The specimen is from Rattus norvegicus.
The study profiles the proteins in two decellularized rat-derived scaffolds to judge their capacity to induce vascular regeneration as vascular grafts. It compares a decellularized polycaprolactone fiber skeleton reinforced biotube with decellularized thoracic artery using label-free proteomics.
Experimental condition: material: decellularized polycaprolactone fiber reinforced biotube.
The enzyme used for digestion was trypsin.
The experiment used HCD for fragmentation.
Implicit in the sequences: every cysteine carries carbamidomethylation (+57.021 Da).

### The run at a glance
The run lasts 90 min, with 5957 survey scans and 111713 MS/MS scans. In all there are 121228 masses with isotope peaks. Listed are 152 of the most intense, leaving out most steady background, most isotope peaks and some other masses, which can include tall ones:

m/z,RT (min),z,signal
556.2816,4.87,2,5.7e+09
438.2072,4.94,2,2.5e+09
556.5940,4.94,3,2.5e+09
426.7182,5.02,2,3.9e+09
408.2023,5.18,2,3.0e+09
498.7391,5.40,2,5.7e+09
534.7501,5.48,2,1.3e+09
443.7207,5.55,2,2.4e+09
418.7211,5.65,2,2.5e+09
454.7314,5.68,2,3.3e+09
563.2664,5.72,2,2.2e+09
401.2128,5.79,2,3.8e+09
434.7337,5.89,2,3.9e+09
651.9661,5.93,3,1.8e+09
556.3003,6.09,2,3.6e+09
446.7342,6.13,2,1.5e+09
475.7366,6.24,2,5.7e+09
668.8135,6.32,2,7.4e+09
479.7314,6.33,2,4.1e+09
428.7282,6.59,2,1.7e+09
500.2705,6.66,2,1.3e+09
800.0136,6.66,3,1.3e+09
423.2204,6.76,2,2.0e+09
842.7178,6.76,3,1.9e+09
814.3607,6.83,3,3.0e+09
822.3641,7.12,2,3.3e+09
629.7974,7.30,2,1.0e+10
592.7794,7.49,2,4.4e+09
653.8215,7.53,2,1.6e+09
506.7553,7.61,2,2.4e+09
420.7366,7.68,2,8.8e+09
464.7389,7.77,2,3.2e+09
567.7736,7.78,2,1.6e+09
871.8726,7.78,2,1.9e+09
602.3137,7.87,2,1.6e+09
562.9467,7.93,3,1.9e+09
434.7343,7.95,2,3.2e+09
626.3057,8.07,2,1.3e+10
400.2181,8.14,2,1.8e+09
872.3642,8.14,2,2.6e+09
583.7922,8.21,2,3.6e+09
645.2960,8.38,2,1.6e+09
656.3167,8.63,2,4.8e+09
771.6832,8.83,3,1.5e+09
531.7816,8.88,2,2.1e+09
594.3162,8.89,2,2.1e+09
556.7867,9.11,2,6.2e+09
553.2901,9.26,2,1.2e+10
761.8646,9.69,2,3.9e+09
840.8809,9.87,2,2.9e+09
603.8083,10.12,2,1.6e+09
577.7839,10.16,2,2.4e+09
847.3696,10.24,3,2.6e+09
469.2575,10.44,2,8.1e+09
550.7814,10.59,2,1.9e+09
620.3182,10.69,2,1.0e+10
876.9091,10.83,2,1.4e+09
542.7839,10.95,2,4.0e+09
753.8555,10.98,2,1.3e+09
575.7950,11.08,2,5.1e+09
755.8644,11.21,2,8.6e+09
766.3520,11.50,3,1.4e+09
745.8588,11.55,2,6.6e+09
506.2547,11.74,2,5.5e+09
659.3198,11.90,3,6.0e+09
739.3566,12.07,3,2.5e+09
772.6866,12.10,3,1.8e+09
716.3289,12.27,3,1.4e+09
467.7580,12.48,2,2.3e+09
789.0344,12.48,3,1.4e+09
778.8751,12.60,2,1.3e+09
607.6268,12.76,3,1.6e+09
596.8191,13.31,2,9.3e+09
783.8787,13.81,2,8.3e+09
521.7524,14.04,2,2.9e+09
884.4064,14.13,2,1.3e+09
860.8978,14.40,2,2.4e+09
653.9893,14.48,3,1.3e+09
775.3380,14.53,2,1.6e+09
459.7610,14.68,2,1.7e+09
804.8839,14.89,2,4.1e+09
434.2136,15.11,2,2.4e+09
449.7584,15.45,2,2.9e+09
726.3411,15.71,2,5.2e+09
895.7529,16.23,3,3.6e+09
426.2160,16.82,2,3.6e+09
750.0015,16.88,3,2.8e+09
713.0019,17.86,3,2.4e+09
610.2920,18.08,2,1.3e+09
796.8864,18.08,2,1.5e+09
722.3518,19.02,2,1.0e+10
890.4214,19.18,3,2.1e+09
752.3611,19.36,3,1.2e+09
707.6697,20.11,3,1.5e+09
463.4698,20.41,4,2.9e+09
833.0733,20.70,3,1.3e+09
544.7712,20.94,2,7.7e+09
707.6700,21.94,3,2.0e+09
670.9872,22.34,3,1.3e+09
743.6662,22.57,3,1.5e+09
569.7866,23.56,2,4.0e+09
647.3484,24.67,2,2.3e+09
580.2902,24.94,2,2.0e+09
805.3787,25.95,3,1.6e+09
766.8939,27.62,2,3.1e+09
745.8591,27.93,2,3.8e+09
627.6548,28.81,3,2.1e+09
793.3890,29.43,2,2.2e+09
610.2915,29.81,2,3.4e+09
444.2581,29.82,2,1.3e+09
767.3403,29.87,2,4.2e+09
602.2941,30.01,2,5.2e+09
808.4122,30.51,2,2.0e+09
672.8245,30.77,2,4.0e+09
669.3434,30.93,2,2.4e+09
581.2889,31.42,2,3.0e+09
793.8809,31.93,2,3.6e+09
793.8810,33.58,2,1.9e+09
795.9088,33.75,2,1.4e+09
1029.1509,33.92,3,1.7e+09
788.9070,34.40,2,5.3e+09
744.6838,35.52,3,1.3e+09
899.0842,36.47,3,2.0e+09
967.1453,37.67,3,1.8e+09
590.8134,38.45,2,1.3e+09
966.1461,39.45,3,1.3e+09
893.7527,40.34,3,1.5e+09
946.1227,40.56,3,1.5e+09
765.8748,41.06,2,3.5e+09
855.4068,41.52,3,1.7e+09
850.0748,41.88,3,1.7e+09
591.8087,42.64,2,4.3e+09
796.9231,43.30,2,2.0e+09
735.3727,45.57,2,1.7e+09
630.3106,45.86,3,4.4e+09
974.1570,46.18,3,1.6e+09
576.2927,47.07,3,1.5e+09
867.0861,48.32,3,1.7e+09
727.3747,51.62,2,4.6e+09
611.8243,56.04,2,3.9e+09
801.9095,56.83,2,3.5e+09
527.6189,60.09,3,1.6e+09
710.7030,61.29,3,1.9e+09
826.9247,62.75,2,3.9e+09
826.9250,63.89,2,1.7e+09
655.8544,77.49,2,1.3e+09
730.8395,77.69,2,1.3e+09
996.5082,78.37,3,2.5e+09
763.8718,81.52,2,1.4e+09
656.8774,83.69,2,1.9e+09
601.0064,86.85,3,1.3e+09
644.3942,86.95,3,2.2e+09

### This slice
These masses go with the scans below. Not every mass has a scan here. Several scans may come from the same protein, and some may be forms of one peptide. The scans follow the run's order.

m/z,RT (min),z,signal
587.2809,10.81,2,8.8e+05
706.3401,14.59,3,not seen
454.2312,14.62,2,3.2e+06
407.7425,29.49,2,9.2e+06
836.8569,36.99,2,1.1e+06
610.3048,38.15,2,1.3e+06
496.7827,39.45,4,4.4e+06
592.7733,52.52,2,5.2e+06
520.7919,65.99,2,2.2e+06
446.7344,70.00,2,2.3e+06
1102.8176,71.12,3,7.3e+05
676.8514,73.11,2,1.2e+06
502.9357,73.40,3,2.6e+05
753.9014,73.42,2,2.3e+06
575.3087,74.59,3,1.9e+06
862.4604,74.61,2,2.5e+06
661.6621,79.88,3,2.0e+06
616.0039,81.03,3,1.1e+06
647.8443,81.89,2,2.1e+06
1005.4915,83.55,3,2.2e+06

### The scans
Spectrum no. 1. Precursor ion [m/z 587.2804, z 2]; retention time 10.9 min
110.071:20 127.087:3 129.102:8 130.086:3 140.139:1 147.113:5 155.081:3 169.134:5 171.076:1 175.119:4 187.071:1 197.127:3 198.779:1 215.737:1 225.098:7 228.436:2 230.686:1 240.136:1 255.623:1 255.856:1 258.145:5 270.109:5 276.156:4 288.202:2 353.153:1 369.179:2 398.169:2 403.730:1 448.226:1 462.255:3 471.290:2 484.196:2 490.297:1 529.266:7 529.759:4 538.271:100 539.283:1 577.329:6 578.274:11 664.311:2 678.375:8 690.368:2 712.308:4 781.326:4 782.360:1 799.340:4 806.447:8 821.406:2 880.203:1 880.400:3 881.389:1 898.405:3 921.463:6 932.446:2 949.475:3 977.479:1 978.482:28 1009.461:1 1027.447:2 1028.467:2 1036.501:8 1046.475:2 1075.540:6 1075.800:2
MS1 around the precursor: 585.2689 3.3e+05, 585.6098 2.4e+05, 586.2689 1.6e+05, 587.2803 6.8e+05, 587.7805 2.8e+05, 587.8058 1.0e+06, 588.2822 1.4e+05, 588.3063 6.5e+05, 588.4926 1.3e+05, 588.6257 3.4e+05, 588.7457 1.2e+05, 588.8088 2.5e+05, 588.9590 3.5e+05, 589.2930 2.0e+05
Leading candidate: HSQMLDSVEK
Reliability: 0.99
Peak assignments:
110.07  immonium H
129.10  y1-H2O
130.09  y1-NH3
147.11  y1
225.10  b2
258.15  y2-H2O
276.16  y2
353.15  b3
462.26  y4
484.20  b4
578.27  precursor-H2O^2
690.37  y6
712.31  b6
781.33  b7-H2O
799.34  b7
821.41  y7
880.40  b8-H2O
881.39  b8-NH3
898.41  b8
932.45  y8-NH3
949.48  y8
1027.45  b9
1036.50  y9

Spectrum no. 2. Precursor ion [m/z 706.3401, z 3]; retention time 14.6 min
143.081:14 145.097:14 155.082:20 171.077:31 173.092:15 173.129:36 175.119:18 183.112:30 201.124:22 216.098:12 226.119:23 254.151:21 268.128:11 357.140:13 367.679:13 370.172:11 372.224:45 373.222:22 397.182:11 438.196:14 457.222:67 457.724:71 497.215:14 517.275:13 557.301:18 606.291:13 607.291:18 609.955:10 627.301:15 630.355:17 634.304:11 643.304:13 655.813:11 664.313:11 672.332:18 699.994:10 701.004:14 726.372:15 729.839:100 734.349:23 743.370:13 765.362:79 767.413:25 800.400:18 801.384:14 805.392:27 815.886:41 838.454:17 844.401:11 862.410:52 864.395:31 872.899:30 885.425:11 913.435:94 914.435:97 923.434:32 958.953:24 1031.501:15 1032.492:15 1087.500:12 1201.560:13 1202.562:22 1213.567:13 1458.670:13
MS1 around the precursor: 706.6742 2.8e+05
Leading candidate: VTATNTAGSTSCQAHLQVDR
Reliability: 0.99
Peak assignments:
145.10  TA-CO internal
155.08  TA-H2O internal
173.09  TA internal
173.13  a2
175.12  y1
183.11  b2-H2O
201.12  b2
216.10  TN internal
254.15  b3-H2O
517.28  y4
607.29  y10^2
630.36  y5
729.84  y13^2
765.36  y14^2
767.41  y6
815.89  y15^2
838.45  y7
864.40  y16-NH3^2
872.90  y16^2
914.44  b18^2
923.43  y17^2
958.95  y18^2
1213.57  y10
1458.67  y13

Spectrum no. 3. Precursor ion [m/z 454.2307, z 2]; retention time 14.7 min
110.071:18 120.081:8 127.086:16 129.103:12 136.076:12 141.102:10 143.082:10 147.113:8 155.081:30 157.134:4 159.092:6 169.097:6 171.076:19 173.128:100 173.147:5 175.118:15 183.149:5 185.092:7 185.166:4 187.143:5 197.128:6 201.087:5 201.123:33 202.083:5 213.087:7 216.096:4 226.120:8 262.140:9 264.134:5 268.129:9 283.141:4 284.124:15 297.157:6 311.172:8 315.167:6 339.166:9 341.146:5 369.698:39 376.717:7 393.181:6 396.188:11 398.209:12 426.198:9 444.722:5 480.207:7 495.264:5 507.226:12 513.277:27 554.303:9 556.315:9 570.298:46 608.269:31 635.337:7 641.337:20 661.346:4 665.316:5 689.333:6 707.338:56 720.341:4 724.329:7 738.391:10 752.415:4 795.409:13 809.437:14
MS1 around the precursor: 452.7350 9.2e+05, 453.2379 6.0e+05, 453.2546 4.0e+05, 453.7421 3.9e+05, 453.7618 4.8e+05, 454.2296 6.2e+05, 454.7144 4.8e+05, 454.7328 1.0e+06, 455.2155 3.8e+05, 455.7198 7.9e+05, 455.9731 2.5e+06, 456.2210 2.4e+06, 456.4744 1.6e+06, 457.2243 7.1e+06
Leading candidate: SLVTNMDK
Reliability: 0.99
Peak assignments:
129.10  y1-H2O
147.11  y1
173.13  a2
201.12  b2
262.14  y2
297.16  VTN-H2O internal
315.17  VTN internal
393.18  y3
507.23  y4
608.27  y5
689.33  y6-H2O
707.34  y6

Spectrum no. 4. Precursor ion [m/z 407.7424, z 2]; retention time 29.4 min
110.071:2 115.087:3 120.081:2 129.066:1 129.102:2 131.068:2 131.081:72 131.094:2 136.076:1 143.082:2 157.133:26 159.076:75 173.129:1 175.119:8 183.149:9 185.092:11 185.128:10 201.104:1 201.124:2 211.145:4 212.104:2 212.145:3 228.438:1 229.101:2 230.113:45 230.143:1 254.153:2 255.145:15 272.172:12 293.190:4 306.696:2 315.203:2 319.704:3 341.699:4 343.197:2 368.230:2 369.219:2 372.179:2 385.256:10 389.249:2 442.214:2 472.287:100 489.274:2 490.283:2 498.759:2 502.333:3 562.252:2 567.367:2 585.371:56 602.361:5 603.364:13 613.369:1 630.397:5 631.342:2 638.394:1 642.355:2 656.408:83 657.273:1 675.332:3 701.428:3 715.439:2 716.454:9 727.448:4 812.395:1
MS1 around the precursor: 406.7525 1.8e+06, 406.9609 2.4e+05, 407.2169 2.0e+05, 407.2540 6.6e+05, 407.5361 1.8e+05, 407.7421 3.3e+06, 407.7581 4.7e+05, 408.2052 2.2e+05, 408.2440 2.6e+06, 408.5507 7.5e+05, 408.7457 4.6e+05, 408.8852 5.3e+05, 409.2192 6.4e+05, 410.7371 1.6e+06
Leading candidate: QTTVLPR
Reliability: 0.70
Lower-ranked matches: something unlisted - 0.30
Peak assignments:
175.12  y1
212.10  b2-H2O
230.11  b2
255.15  y2-NH3
272.17  y2
293.19  y5^2
368.23  y3-NH3
385.26  y3
567.37  y5-H2O
585.37  y5

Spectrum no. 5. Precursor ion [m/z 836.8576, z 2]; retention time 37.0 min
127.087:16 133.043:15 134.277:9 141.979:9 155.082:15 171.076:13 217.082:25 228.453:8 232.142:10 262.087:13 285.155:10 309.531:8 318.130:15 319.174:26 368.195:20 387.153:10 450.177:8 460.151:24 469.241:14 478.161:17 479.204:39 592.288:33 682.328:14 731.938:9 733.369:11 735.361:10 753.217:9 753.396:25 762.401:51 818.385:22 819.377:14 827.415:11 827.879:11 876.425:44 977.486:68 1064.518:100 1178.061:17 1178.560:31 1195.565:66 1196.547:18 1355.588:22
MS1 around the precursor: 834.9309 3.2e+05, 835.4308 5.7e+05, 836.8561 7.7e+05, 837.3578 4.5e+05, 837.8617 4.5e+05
Leading candidate: TDTCMSTNGLLCSGR
Reliability: 0.99
Peak assignments:
133.04  immonium C(cam)
217.08  b2
232.14  y2
262.09  TC internal
285.16  NGL internal
318.13  b3
319.17  y3
460.15  b4-H2O
478.16  b4
479.20  y4
592.29  y5
762.40  y7
977.49  y9
1064.52  y10
1195.57  y11
1355.59  y12

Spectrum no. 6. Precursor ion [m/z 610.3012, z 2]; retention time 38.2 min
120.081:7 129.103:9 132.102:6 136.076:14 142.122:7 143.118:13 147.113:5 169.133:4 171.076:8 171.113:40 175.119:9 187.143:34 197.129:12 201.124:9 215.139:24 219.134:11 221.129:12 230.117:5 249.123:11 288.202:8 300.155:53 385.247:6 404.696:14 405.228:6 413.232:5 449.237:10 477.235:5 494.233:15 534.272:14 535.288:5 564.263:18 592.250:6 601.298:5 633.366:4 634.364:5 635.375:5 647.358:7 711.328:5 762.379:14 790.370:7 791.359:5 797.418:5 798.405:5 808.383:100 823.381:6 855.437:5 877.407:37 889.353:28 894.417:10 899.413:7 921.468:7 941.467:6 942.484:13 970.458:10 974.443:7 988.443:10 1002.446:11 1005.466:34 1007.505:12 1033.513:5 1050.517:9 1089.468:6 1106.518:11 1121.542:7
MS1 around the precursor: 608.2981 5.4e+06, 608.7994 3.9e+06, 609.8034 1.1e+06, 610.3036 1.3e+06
Leading candidate: LTQDDLEMVR
Reliability: 0.99
Peak assignments:
175.12  y1
187.14  a2
197.13  b2-H2O
215.14  b2
405.23  y3
494.23  y8-H2O^2
534.27  y4
601.30  precursor-H2O^2
647.36  y5
762.38  y6
877.41  y7
988.44  y8-NH3
1005.47  y8
1106.52  y9

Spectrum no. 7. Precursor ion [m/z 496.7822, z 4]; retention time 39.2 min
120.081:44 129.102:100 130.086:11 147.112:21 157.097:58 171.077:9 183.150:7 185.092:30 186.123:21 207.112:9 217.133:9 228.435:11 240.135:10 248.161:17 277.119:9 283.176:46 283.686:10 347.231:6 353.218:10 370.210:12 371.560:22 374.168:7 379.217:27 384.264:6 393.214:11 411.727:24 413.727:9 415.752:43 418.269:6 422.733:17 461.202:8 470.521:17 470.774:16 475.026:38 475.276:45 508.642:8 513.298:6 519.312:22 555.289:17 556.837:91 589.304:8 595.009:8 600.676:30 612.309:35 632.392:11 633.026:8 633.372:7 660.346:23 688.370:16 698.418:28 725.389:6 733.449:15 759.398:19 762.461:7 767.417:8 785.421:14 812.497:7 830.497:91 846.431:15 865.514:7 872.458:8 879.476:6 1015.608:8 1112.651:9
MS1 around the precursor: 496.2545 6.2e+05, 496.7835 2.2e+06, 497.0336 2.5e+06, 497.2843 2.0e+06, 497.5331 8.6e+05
Leading candidate: SPFEKPSVPGKPTITAVTK
Reliability: 0.99
Peak assignments:
120.08  immonium F
129.10  y1-H2O
130.09  y1-NH3
147.11  y1
157.10  a2
185.09  b2
186.12  GK internal
248.16  y2
277.12  FE internal
283.18  PGK internal
347.23  y3
371.56  y11^3
374.17  PFE internal
415.75  y8^2
418.27  y4
461.20  b4
475.03  y18^4
475.28  y18^4 M+1
508.64  y15^3
519.31  y5
556.84  y11^2
589.30  b5
600.68  y17^3
632.39  y6
633.03  y18^3
698.42  y14^2
733.45  y7
762.46  y15^2
812.50  y8-H2O
830.50  y8
872.46  b8
1015.61  y10
1112.65  y11

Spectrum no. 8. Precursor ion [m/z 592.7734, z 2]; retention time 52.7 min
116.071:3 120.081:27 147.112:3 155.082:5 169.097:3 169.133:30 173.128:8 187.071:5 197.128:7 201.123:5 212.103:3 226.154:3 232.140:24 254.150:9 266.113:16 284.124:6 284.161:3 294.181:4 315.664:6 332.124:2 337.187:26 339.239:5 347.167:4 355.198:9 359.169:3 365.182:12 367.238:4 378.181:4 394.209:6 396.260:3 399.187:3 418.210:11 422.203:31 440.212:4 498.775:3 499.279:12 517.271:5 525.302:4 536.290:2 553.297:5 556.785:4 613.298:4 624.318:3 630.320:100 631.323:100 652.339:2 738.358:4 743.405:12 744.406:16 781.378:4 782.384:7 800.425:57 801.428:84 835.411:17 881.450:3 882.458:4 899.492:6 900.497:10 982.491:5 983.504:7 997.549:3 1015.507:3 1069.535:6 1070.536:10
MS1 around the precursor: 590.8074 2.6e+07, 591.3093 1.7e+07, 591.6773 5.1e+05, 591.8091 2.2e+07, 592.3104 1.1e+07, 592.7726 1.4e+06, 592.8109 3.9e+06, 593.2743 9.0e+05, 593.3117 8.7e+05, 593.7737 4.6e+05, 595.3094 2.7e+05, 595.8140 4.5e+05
Leading candidate: DSFPNFVACK
Reliability: 0.90
Peak assignments:
120.08  immonium F
147.11  y1
332.12  b3-H2O
378.18  y3
418.21  y7^2
624.32  y5
738.36  y6
835.41  y7
982.49  y8

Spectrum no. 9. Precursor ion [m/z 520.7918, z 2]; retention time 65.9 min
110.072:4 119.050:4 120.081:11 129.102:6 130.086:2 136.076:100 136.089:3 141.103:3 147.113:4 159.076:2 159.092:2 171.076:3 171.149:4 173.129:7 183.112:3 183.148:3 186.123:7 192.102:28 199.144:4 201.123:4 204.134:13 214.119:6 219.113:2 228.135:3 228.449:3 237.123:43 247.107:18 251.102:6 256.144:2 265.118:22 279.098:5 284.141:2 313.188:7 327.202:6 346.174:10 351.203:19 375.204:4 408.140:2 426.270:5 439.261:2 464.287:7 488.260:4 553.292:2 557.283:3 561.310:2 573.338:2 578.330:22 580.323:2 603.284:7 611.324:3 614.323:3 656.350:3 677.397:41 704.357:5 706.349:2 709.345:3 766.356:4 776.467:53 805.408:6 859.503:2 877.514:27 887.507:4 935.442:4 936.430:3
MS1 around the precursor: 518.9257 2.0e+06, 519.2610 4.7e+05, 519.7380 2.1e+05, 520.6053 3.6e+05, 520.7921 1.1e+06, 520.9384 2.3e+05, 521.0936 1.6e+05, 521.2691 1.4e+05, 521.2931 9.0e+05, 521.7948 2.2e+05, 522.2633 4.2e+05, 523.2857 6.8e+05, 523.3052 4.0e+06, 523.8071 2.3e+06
Leading candidate: YTVVNLFGK
Reliability: 0.99
Peak assignments:
120.08  immonium F
129.10  y1-H2O
130.09  y1-NH3
136.08  immonium Y
147.11  y1
171.15  VV-CO internal
173.13  TV-CO internal
183.11  TV-H2O internal
186.12  y2-H2O
199.14  VV internal
201.12  TV internal
204.13  y2
214.12  VN internal
228.14  NL internal
237.12  a2
247.11  b2-H2O
265.12  b2
313.19  VVN internal
327.20  VNL internal
346.17  b3-H2O
351.20  y3
375.20  NLF internal
426.27  VVNL internal
439.26  y8^2
464.29  y4
578.33  y5
677.40  y6
776.47  y7
859.50  y8-H2O
877.51  y8

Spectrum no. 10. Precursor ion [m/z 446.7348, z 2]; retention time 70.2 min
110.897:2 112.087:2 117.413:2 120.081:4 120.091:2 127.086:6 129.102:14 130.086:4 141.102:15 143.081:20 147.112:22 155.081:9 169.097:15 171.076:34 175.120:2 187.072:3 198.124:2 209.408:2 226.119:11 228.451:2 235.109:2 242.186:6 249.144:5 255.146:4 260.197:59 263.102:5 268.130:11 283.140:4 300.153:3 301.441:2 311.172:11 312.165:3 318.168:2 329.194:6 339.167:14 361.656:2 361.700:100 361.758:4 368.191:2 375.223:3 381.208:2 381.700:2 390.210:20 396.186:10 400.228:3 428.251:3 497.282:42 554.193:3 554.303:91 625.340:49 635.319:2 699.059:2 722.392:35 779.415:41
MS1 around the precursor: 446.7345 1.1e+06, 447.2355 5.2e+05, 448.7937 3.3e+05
Leading candidate: PGPSGPQPR
Reliability: 0.95
Peak assignments:
112.09  immonium R-NH3
127.09  a2
155.08  b2
175.12  y1
249.14  y4^2
255.15  y2-NH3
283.14  GPQ internal
311.17  a4
312.17  y6-H2O^2
339.17  b4
368.19  a5
396.19  b5
400.23  y3
497.28  y4
554.30  y5

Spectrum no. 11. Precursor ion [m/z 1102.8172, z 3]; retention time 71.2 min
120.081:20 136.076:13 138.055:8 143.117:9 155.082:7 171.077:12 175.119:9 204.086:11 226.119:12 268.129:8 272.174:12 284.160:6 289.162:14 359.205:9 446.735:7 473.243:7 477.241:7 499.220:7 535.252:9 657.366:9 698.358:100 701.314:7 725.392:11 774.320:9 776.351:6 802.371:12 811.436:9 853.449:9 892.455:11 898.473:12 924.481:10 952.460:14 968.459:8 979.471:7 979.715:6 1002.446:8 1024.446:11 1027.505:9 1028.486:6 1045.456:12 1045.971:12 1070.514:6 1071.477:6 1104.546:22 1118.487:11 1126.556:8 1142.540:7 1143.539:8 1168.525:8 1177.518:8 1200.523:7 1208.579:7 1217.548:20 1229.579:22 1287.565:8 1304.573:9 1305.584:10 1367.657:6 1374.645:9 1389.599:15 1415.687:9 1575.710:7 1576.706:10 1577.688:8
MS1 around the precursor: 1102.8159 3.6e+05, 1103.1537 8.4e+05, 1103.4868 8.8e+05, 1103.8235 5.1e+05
Leading candidate: GVNSCQQCLAVSPVCAWCSDESLPQNSPR
Reliability: 0.99
Peak assignments:
175.12  y1
226.12  PQ internal
272.17  y2
284.16  VSP internal
359.21  y3
473.24  y4
698.36  y6
774.32  b7
811.44  y7
898.47  y8
1027.51  y9
1045.46  y18^2
1118.49  b10
1142.54  y10
1143.54  y10 M+1
1200.52  b11-NH3
1217.55  b11
1229.58  y11
1287.57  b12-NH3
1304.57  b12
1305.58  b12 M+1
1389.60  y12
1575.71  y13
1576.71  y13 M+1

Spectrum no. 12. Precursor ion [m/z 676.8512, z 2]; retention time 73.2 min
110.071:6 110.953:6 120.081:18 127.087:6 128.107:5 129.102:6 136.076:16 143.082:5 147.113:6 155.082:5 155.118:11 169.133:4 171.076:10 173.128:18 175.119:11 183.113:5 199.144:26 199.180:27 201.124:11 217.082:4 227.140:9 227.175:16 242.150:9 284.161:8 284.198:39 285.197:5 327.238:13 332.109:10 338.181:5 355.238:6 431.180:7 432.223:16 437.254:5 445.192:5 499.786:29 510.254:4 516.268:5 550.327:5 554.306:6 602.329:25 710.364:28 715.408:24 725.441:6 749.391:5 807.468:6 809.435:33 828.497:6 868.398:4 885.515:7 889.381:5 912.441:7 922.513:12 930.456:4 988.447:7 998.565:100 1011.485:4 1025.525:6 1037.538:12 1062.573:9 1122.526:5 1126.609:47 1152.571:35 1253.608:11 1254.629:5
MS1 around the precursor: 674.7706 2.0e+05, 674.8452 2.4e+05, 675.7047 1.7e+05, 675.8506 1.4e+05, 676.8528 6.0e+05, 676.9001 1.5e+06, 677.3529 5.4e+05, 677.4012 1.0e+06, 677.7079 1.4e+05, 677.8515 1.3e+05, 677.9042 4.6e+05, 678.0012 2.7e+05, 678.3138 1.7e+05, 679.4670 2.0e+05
Leading candidate: VTDDLVCLVYR
Reliability: 0.90
Peak assignments:
136.08  immonium Y
173.13  a2
175.12  y1
183.11  b2-H2O
201.12  b2
332.11  TDD internal
338.18  y2
431.18  b4
437.25  y3
445.19  TDDL internal
550.33  y4
710.36  y5
809.44  y6
922.51  y7
1037.54  y8
1152.57  y9
1253.61  y10

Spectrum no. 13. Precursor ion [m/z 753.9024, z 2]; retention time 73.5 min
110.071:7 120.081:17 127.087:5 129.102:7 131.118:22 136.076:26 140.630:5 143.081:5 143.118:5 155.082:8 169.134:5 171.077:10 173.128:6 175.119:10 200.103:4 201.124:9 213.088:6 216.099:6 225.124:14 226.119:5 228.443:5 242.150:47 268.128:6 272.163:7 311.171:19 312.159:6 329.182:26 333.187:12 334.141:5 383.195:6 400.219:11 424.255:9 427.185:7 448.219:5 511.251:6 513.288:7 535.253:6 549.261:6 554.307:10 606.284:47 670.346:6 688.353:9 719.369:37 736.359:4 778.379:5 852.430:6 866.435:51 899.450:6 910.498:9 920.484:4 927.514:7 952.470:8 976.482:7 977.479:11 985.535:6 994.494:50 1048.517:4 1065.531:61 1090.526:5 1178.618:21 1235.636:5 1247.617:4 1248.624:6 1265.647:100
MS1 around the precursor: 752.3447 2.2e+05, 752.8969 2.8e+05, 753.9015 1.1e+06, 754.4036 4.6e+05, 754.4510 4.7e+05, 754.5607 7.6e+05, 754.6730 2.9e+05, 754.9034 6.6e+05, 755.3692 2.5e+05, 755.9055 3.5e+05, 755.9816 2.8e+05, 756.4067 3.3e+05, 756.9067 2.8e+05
Leading candidate: IQSLAQFLGTDASR
Reliability: 0.99
Peak assignments:
120.08  immonium F
173.13  SL-CO internal
175.12  y1
200.10  AQ internal
201.12  SL internal
216.10  QS internal
225.12  b2-NH3
242.15  b2
272.16  SLA internal
311.17  b3-H2O
329.18  b3
333.19  y3
400.22  QSLA internal
424.26  b4-H2O
448.22  y4
549.26  y5
606.28  y6
688.35  y13-H2O^2
719.37  y7
866.44  y8
976.48  y9-H2O
994.49  y9
1065.53  y10
1178.62  y11
1248.62  y12-NH3
1265.65  y12

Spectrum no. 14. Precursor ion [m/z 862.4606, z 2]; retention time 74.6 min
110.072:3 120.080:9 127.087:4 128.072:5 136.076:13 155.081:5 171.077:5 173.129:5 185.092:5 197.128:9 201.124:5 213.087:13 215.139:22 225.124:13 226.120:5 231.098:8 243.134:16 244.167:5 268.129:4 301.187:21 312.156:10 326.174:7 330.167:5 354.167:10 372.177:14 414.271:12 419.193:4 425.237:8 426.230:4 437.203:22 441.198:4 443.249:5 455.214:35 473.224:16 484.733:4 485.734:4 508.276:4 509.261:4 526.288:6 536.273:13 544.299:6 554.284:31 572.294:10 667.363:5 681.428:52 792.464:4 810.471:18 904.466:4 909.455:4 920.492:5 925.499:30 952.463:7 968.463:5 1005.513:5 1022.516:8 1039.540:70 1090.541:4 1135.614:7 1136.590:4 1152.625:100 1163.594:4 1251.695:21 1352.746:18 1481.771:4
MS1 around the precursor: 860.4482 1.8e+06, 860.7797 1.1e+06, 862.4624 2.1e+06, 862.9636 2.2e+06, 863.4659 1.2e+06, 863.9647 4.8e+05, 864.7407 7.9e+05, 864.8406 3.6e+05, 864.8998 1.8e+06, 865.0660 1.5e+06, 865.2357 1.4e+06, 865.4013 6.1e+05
Leading candidate: ELETVLNDEPGLLGPK
Reliability: 0.99
Peak assignments:
127.09  PG-CO internal
155.08  PG internal
173.13  TV-CO internal
201.12  TV internal
213.09  ET-H2O internal
215.14  a2
225.12  b2-H2O
231.10  ET internal
243.13  b2
244.17  y2
301.19  y3
312.16  ETV-H2O internal
330.17  ETV internal
354.17  b3-H2O
372.18  b3
414.27  y4
443.25  LETV internal
455.21  b4-H2O
473.22  b4
544.30  a5
554.28  b5-H2O
572.29  b5
667.36  b6-H2O
681.43  y7
792.46  y8-H2O
810.47  y8
925.50  y9
1022.52  y10-NH3
1039.54  y10
1152.63  y11
1251.70  y12
1352.75  y13
1481.77  y14

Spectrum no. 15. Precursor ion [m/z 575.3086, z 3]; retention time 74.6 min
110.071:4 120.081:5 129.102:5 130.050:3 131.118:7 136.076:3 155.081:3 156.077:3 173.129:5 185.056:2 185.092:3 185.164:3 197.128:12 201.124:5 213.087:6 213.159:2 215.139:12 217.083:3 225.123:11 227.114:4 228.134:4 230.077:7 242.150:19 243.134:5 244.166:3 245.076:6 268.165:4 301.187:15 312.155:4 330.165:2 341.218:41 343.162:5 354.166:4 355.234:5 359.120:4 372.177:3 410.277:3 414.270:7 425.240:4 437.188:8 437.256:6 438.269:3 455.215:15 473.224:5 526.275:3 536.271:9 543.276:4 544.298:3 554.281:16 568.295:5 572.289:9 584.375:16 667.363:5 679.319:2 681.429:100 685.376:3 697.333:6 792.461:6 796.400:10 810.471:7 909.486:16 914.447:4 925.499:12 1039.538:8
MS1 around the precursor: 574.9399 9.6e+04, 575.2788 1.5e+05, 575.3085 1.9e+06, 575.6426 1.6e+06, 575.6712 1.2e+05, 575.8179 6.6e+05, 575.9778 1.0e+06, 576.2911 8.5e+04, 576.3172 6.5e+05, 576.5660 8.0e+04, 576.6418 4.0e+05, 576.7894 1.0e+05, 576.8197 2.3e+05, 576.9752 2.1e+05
The same neutral mass as scan 14, in a different charge state and at about the same time. The peaks in common include that scan's b5, y2, y3, y4, y7, y8, y9 and y10.
Leading candidate: ELETVLNDEPGLLGPK
Reliability: 0.99
Peak assignments:
129.10  y1-H2O
155.08  PG internal
173.13  TV-CO internal
185.16  VL-CO internal
201.12  TV internal
213.16  VL internal
215.14  a2
217.08  DE-CO internal
225.12  b2-H2O
228.13  LN internal
230.08  ND internal
243.13  b2
244.17  y2
245.08  DE internal
268.17  PGL internal
301.19  y3
312.16  ETV-H2O internal
330.17  ETV internal
341.22  y7^2
343.16  LND internal
354.17  b3-H2O
359.12  NDE internal
372.18  b3
414.27  y4
438.27  PGLLG internal
455.22  b4-H2O
473.22  b4
544.30  a5
554.28  b5-H2O
572.29  b5
584.38  y6
667.36  b6-H2O
681.43  y7
685.38  b6
792.46  y8-H2O
810.47  y8
914.45  b8
925.50  y9
1039.54  y10

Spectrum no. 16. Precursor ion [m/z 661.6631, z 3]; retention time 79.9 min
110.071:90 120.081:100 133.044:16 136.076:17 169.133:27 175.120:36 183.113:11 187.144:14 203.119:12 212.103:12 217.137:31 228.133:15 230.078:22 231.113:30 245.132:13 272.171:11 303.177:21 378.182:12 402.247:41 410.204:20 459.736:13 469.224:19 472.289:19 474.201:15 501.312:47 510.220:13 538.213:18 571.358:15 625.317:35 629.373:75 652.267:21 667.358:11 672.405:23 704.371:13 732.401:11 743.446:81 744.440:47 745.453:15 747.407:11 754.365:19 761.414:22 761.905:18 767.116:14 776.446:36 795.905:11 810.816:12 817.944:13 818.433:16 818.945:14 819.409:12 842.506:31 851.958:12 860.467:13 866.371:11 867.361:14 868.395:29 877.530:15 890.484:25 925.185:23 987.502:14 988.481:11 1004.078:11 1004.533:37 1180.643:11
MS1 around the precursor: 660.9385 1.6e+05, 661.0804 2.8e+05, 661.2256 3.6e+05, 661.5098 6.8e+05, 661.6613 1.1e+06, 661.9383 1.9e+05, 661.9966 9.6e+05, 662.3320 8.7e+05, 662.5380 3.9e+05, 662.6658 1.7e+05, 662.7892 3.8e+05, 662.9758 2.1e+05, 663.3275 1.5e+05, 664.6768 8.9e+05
Leading candidate: LMNDFSSALNNFQVVQR
Reliability: 0.99
Peak assignments:
120.08  immonium F
175.12  y1
217.14  a2
245.13  b2
303.18  y2
402.25  y3
474.20  b4
501.31  y4
629.37  y5
776.45  y6
866.37  b8
890.48  y7
987.50  y8-NH3
1004.53  y8

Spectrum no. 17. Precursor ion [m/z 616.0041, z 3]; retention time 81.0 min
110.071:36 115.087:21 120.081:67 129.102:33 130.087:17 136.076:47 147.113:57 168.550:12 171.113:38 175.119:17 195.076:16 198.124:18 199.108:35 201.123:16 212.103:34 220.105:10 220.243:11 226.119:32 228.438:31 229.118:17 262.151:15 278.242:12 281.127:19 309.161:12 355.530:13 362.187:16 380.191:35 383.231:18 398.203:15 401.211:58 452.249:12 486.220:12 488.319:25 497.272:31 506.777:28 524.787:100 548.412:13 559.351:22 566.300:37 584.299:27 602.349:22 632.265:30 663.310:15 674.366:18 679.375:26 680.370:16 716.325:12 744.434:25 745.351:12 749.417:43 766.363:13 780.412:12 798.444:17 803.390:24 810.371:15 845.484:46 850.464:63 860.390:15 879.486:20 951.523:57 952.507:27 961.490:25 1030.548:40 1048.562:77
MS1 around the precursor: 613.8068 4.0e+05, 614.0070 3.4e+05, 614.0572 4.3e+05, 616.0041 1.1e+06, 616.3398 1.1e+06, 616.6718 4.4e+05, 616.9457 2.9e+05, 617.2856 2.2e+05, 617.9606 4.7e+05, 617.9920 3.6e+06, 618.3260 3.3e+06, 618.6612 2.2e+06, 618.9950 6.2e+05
Leading candidate: NPSVVSLTPTTFNELVK
Reliability: 0.99
Peak assignments:
120.08  immonium F
129.10  y1-H2O
130.09  y1-NH3
147.11  y1
171.11  TP-CO internal
195.08  b2-NH3
199.11  TP internal
201.12  SL internal
212.10  b2
281.13  b3-H2O
380.19  b4-H2O
383.23  PSVV internal
398.20  b4
497.27  b5
524.79  y9^2
566.30  b6-H2O
584.30  b6
602.35  y5
679.38  b7-H2O
680.37  b7-NH3
749.42  y6
798.44  b8
850.46  y7
951.52  y8
1030.55  y9-H2O
1048.56  y9

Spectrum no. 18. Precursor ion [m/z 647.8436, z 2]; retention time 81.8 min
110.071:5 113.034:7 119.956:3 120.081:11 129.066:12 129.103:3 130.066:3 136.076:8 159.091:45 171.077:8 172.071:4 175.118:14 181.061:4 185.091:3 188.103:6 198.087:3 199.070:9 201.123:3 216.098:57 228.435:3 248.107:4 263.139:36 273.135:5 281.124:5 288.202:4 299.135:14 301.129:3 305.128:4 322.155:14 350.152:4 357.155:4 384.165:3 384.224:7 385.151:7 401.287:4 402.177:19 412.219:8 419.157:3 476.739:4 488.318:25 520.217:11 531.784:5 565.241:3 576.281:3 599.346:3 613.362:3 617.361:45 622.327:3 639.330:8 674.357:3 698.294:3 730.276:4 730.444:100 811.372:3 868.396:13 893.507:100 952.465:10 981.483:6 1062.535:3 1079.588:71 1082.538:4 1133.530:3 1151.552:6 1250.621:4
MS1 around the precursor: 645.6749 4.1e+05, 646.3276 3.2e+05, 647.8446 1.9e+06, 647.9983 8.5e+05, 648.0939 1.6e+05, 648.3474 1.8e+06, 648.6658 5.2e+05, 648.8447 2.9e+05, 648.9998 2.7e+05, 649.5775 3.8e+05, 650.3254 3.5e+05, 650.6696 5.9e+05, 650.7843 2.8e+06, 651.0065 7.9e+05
Leading candidate: TNWYLESLLR
Reliability: 0.99
Peak assignments:
136.08  immonium Y
159.09  immonium W
175.12  y1
188.10  a2
198.09  b2-H2O
199.07  b2-NH3
201.12  SL internal
216.10  b2
273.14  NW-CO internal
288.20  y2
301.13  NW internal
322.16  WY-CO internal
350.15  WY internal
384.17  b3-H2O
385.15  b3-NH3
401.29  y3
402.18  b3
488.32  y4
531.78  y8-NH3^2
565.24  b4
599.35  y5-H2O
617.36  y5
639.33  precursor-NH3^2
730.44  y6
893.51  y7
1079.59  y8

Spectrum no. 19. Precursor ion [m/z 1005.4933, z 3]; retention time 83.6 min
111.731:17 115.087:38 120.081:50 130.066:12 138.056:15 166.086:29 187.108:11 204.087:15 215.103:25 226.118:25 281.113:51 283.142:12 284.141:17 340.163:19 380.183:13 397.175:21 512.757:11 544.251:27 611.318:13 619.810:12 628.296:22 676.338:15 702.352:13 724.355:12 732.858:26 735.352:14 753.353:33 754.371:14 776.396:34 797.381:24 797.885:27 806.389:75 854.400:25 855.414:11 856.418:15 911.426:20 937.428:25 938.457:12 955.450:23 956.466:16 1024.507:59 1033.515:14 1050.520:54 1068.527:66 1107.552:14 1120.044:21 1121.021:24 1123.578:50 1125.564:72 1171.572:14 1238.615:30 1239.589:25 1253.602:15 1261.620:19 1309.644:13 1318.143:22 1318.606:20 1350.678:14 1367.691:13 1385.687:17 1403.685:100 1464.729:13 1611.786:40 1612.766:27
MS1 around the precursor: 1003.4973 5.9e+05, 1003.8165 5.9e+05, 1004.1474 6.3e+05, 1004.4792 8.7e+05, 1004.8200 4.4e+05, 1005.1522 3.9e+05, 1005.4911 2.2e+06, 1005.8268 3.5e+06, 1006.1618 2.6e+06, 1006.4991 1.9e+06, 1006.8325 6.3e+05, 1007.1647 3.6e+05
Leading candidate: ESVNSHVTTLGPQNFPASDKEPWLVDF
Reliability: 0.99
Peak assignments:
120.08  immonium F
166.09  y1
187.11  SV internal
215.10  VD internal
226.12  PQ internal
281.11  y2
283.14  GPQ internal
284.14  PW internal
340.16  PQN internal
380.18  y3
611.32  PWLVD internal
628.30  PASDKE internal
702.35  y12^2
724.36  b14-NH3^2
732.86  b14^2
735.35  b7-H2O
753.35  b7
776.40  y6
797.38  b15-H2O^2
797.89  b15-NH3^2
806.39  b15^2
854.40  b8
937.43  b9-H2O
955.45  b9
1033.52  y8
1050.52  b10-H2O
1068.53  b10
1107.55  b11-H2O
1120.04  b21^2
1125.56  b11
1261.62  b23^2
1309.64  b24-NH3^2
1318.14  b24^2
1350.68  b13
1367.69  b25^2
1385.69  y12-H2O
1403.69  y12
1464.73  b14
1611.79  b15

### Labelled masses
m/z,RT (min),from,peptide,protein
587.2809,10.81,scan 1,HSQMLDSVEK,Nckap1l
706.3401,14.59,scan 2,VTATNTAGSTSCQAHLQVDR,Ttn
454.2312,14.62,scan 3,SLVTNMDK,Nckap1l
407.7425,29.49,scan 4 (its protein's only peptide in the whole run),QTTVLPR (uncertain),"Map7d2, if the peptide is right (rests on one peptide)"
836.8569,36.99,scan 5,TDTCMSTNGLLCSGR,Itgb3
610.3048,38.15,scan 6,LTQDDLEMVR,Ttn
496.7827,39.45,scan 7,SPFEKPSVPGKPTITAVTK,Ttn
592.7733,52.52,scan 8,DSFPNFVACK,Ndufb7
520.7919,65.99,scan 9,YTVVNLFGK,Ttn
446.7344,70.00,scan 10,PGPSGPQPR,Stx12
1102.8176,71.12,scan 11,GVNSCQQCLAVSPVCAWCSDESLPQNSPR,Itgb3
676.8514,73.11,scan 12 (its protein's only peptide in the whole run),VTDDLVCLVYR,Srp9 (rests on one peptide)
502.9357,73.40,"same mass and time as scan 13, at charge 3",IQSLAQFLGTDASR,Nckap1l
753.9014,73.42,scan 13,IQSLAQFLGTDASR,Nckap1l
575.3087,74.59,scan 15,ELETVLNDEPGLLGPK,Nckap1l
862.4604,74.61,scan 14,ELETVLNDEPGLLGPK,Nckap1l
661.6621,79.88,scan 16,LMNDFSSALNNFQVVQR,Stx12
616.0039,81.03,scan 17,NPSVVSLTPTTFNELVK,Dnajc10
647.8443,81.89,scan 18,TNWYLESLLR,Nckap1l
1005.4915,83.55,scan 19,ESVNSHVTTLGPQNFPASDKEPWLVDF,Dnajc10

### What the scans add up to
- Scans 1, 3, 13, 14, 15 and 18: 5 peptides of NCK associated protein 1 like (Nckap1l, A0ABK0L3V1). These scans cover residues 350-365, 521-530, 671-678, 751-764 and 790-799 of its 1172 residues.
- Scans 2, 6, 7 and 9: 4 peptides of Titin (Ttn, A0A8I5ZUN3). These scans cover residues 31145-31163, 31504-31512, 32192-32211 and 32380-32389 of its 33800 residues.
- Scans 5 and 11: 2 peptides of Integrin beta-3 (Itgb3, Q8R2H2). These scans cover residues 34-62 and 589-603 of its 787 residues.
- Scans 10 and 16: 2 peptides of Syntaxin-12 (Stx12, G3V7P1). These scans cover residues 12-20 and 106-122 of its 274 residues.
- Scans 17 and 19: 2 peptides of DnaJ homolog subfamily C member 10 (Dnajc10, Q498R3). These scans cover residues 449-475 and 555-571 of its 793 residues.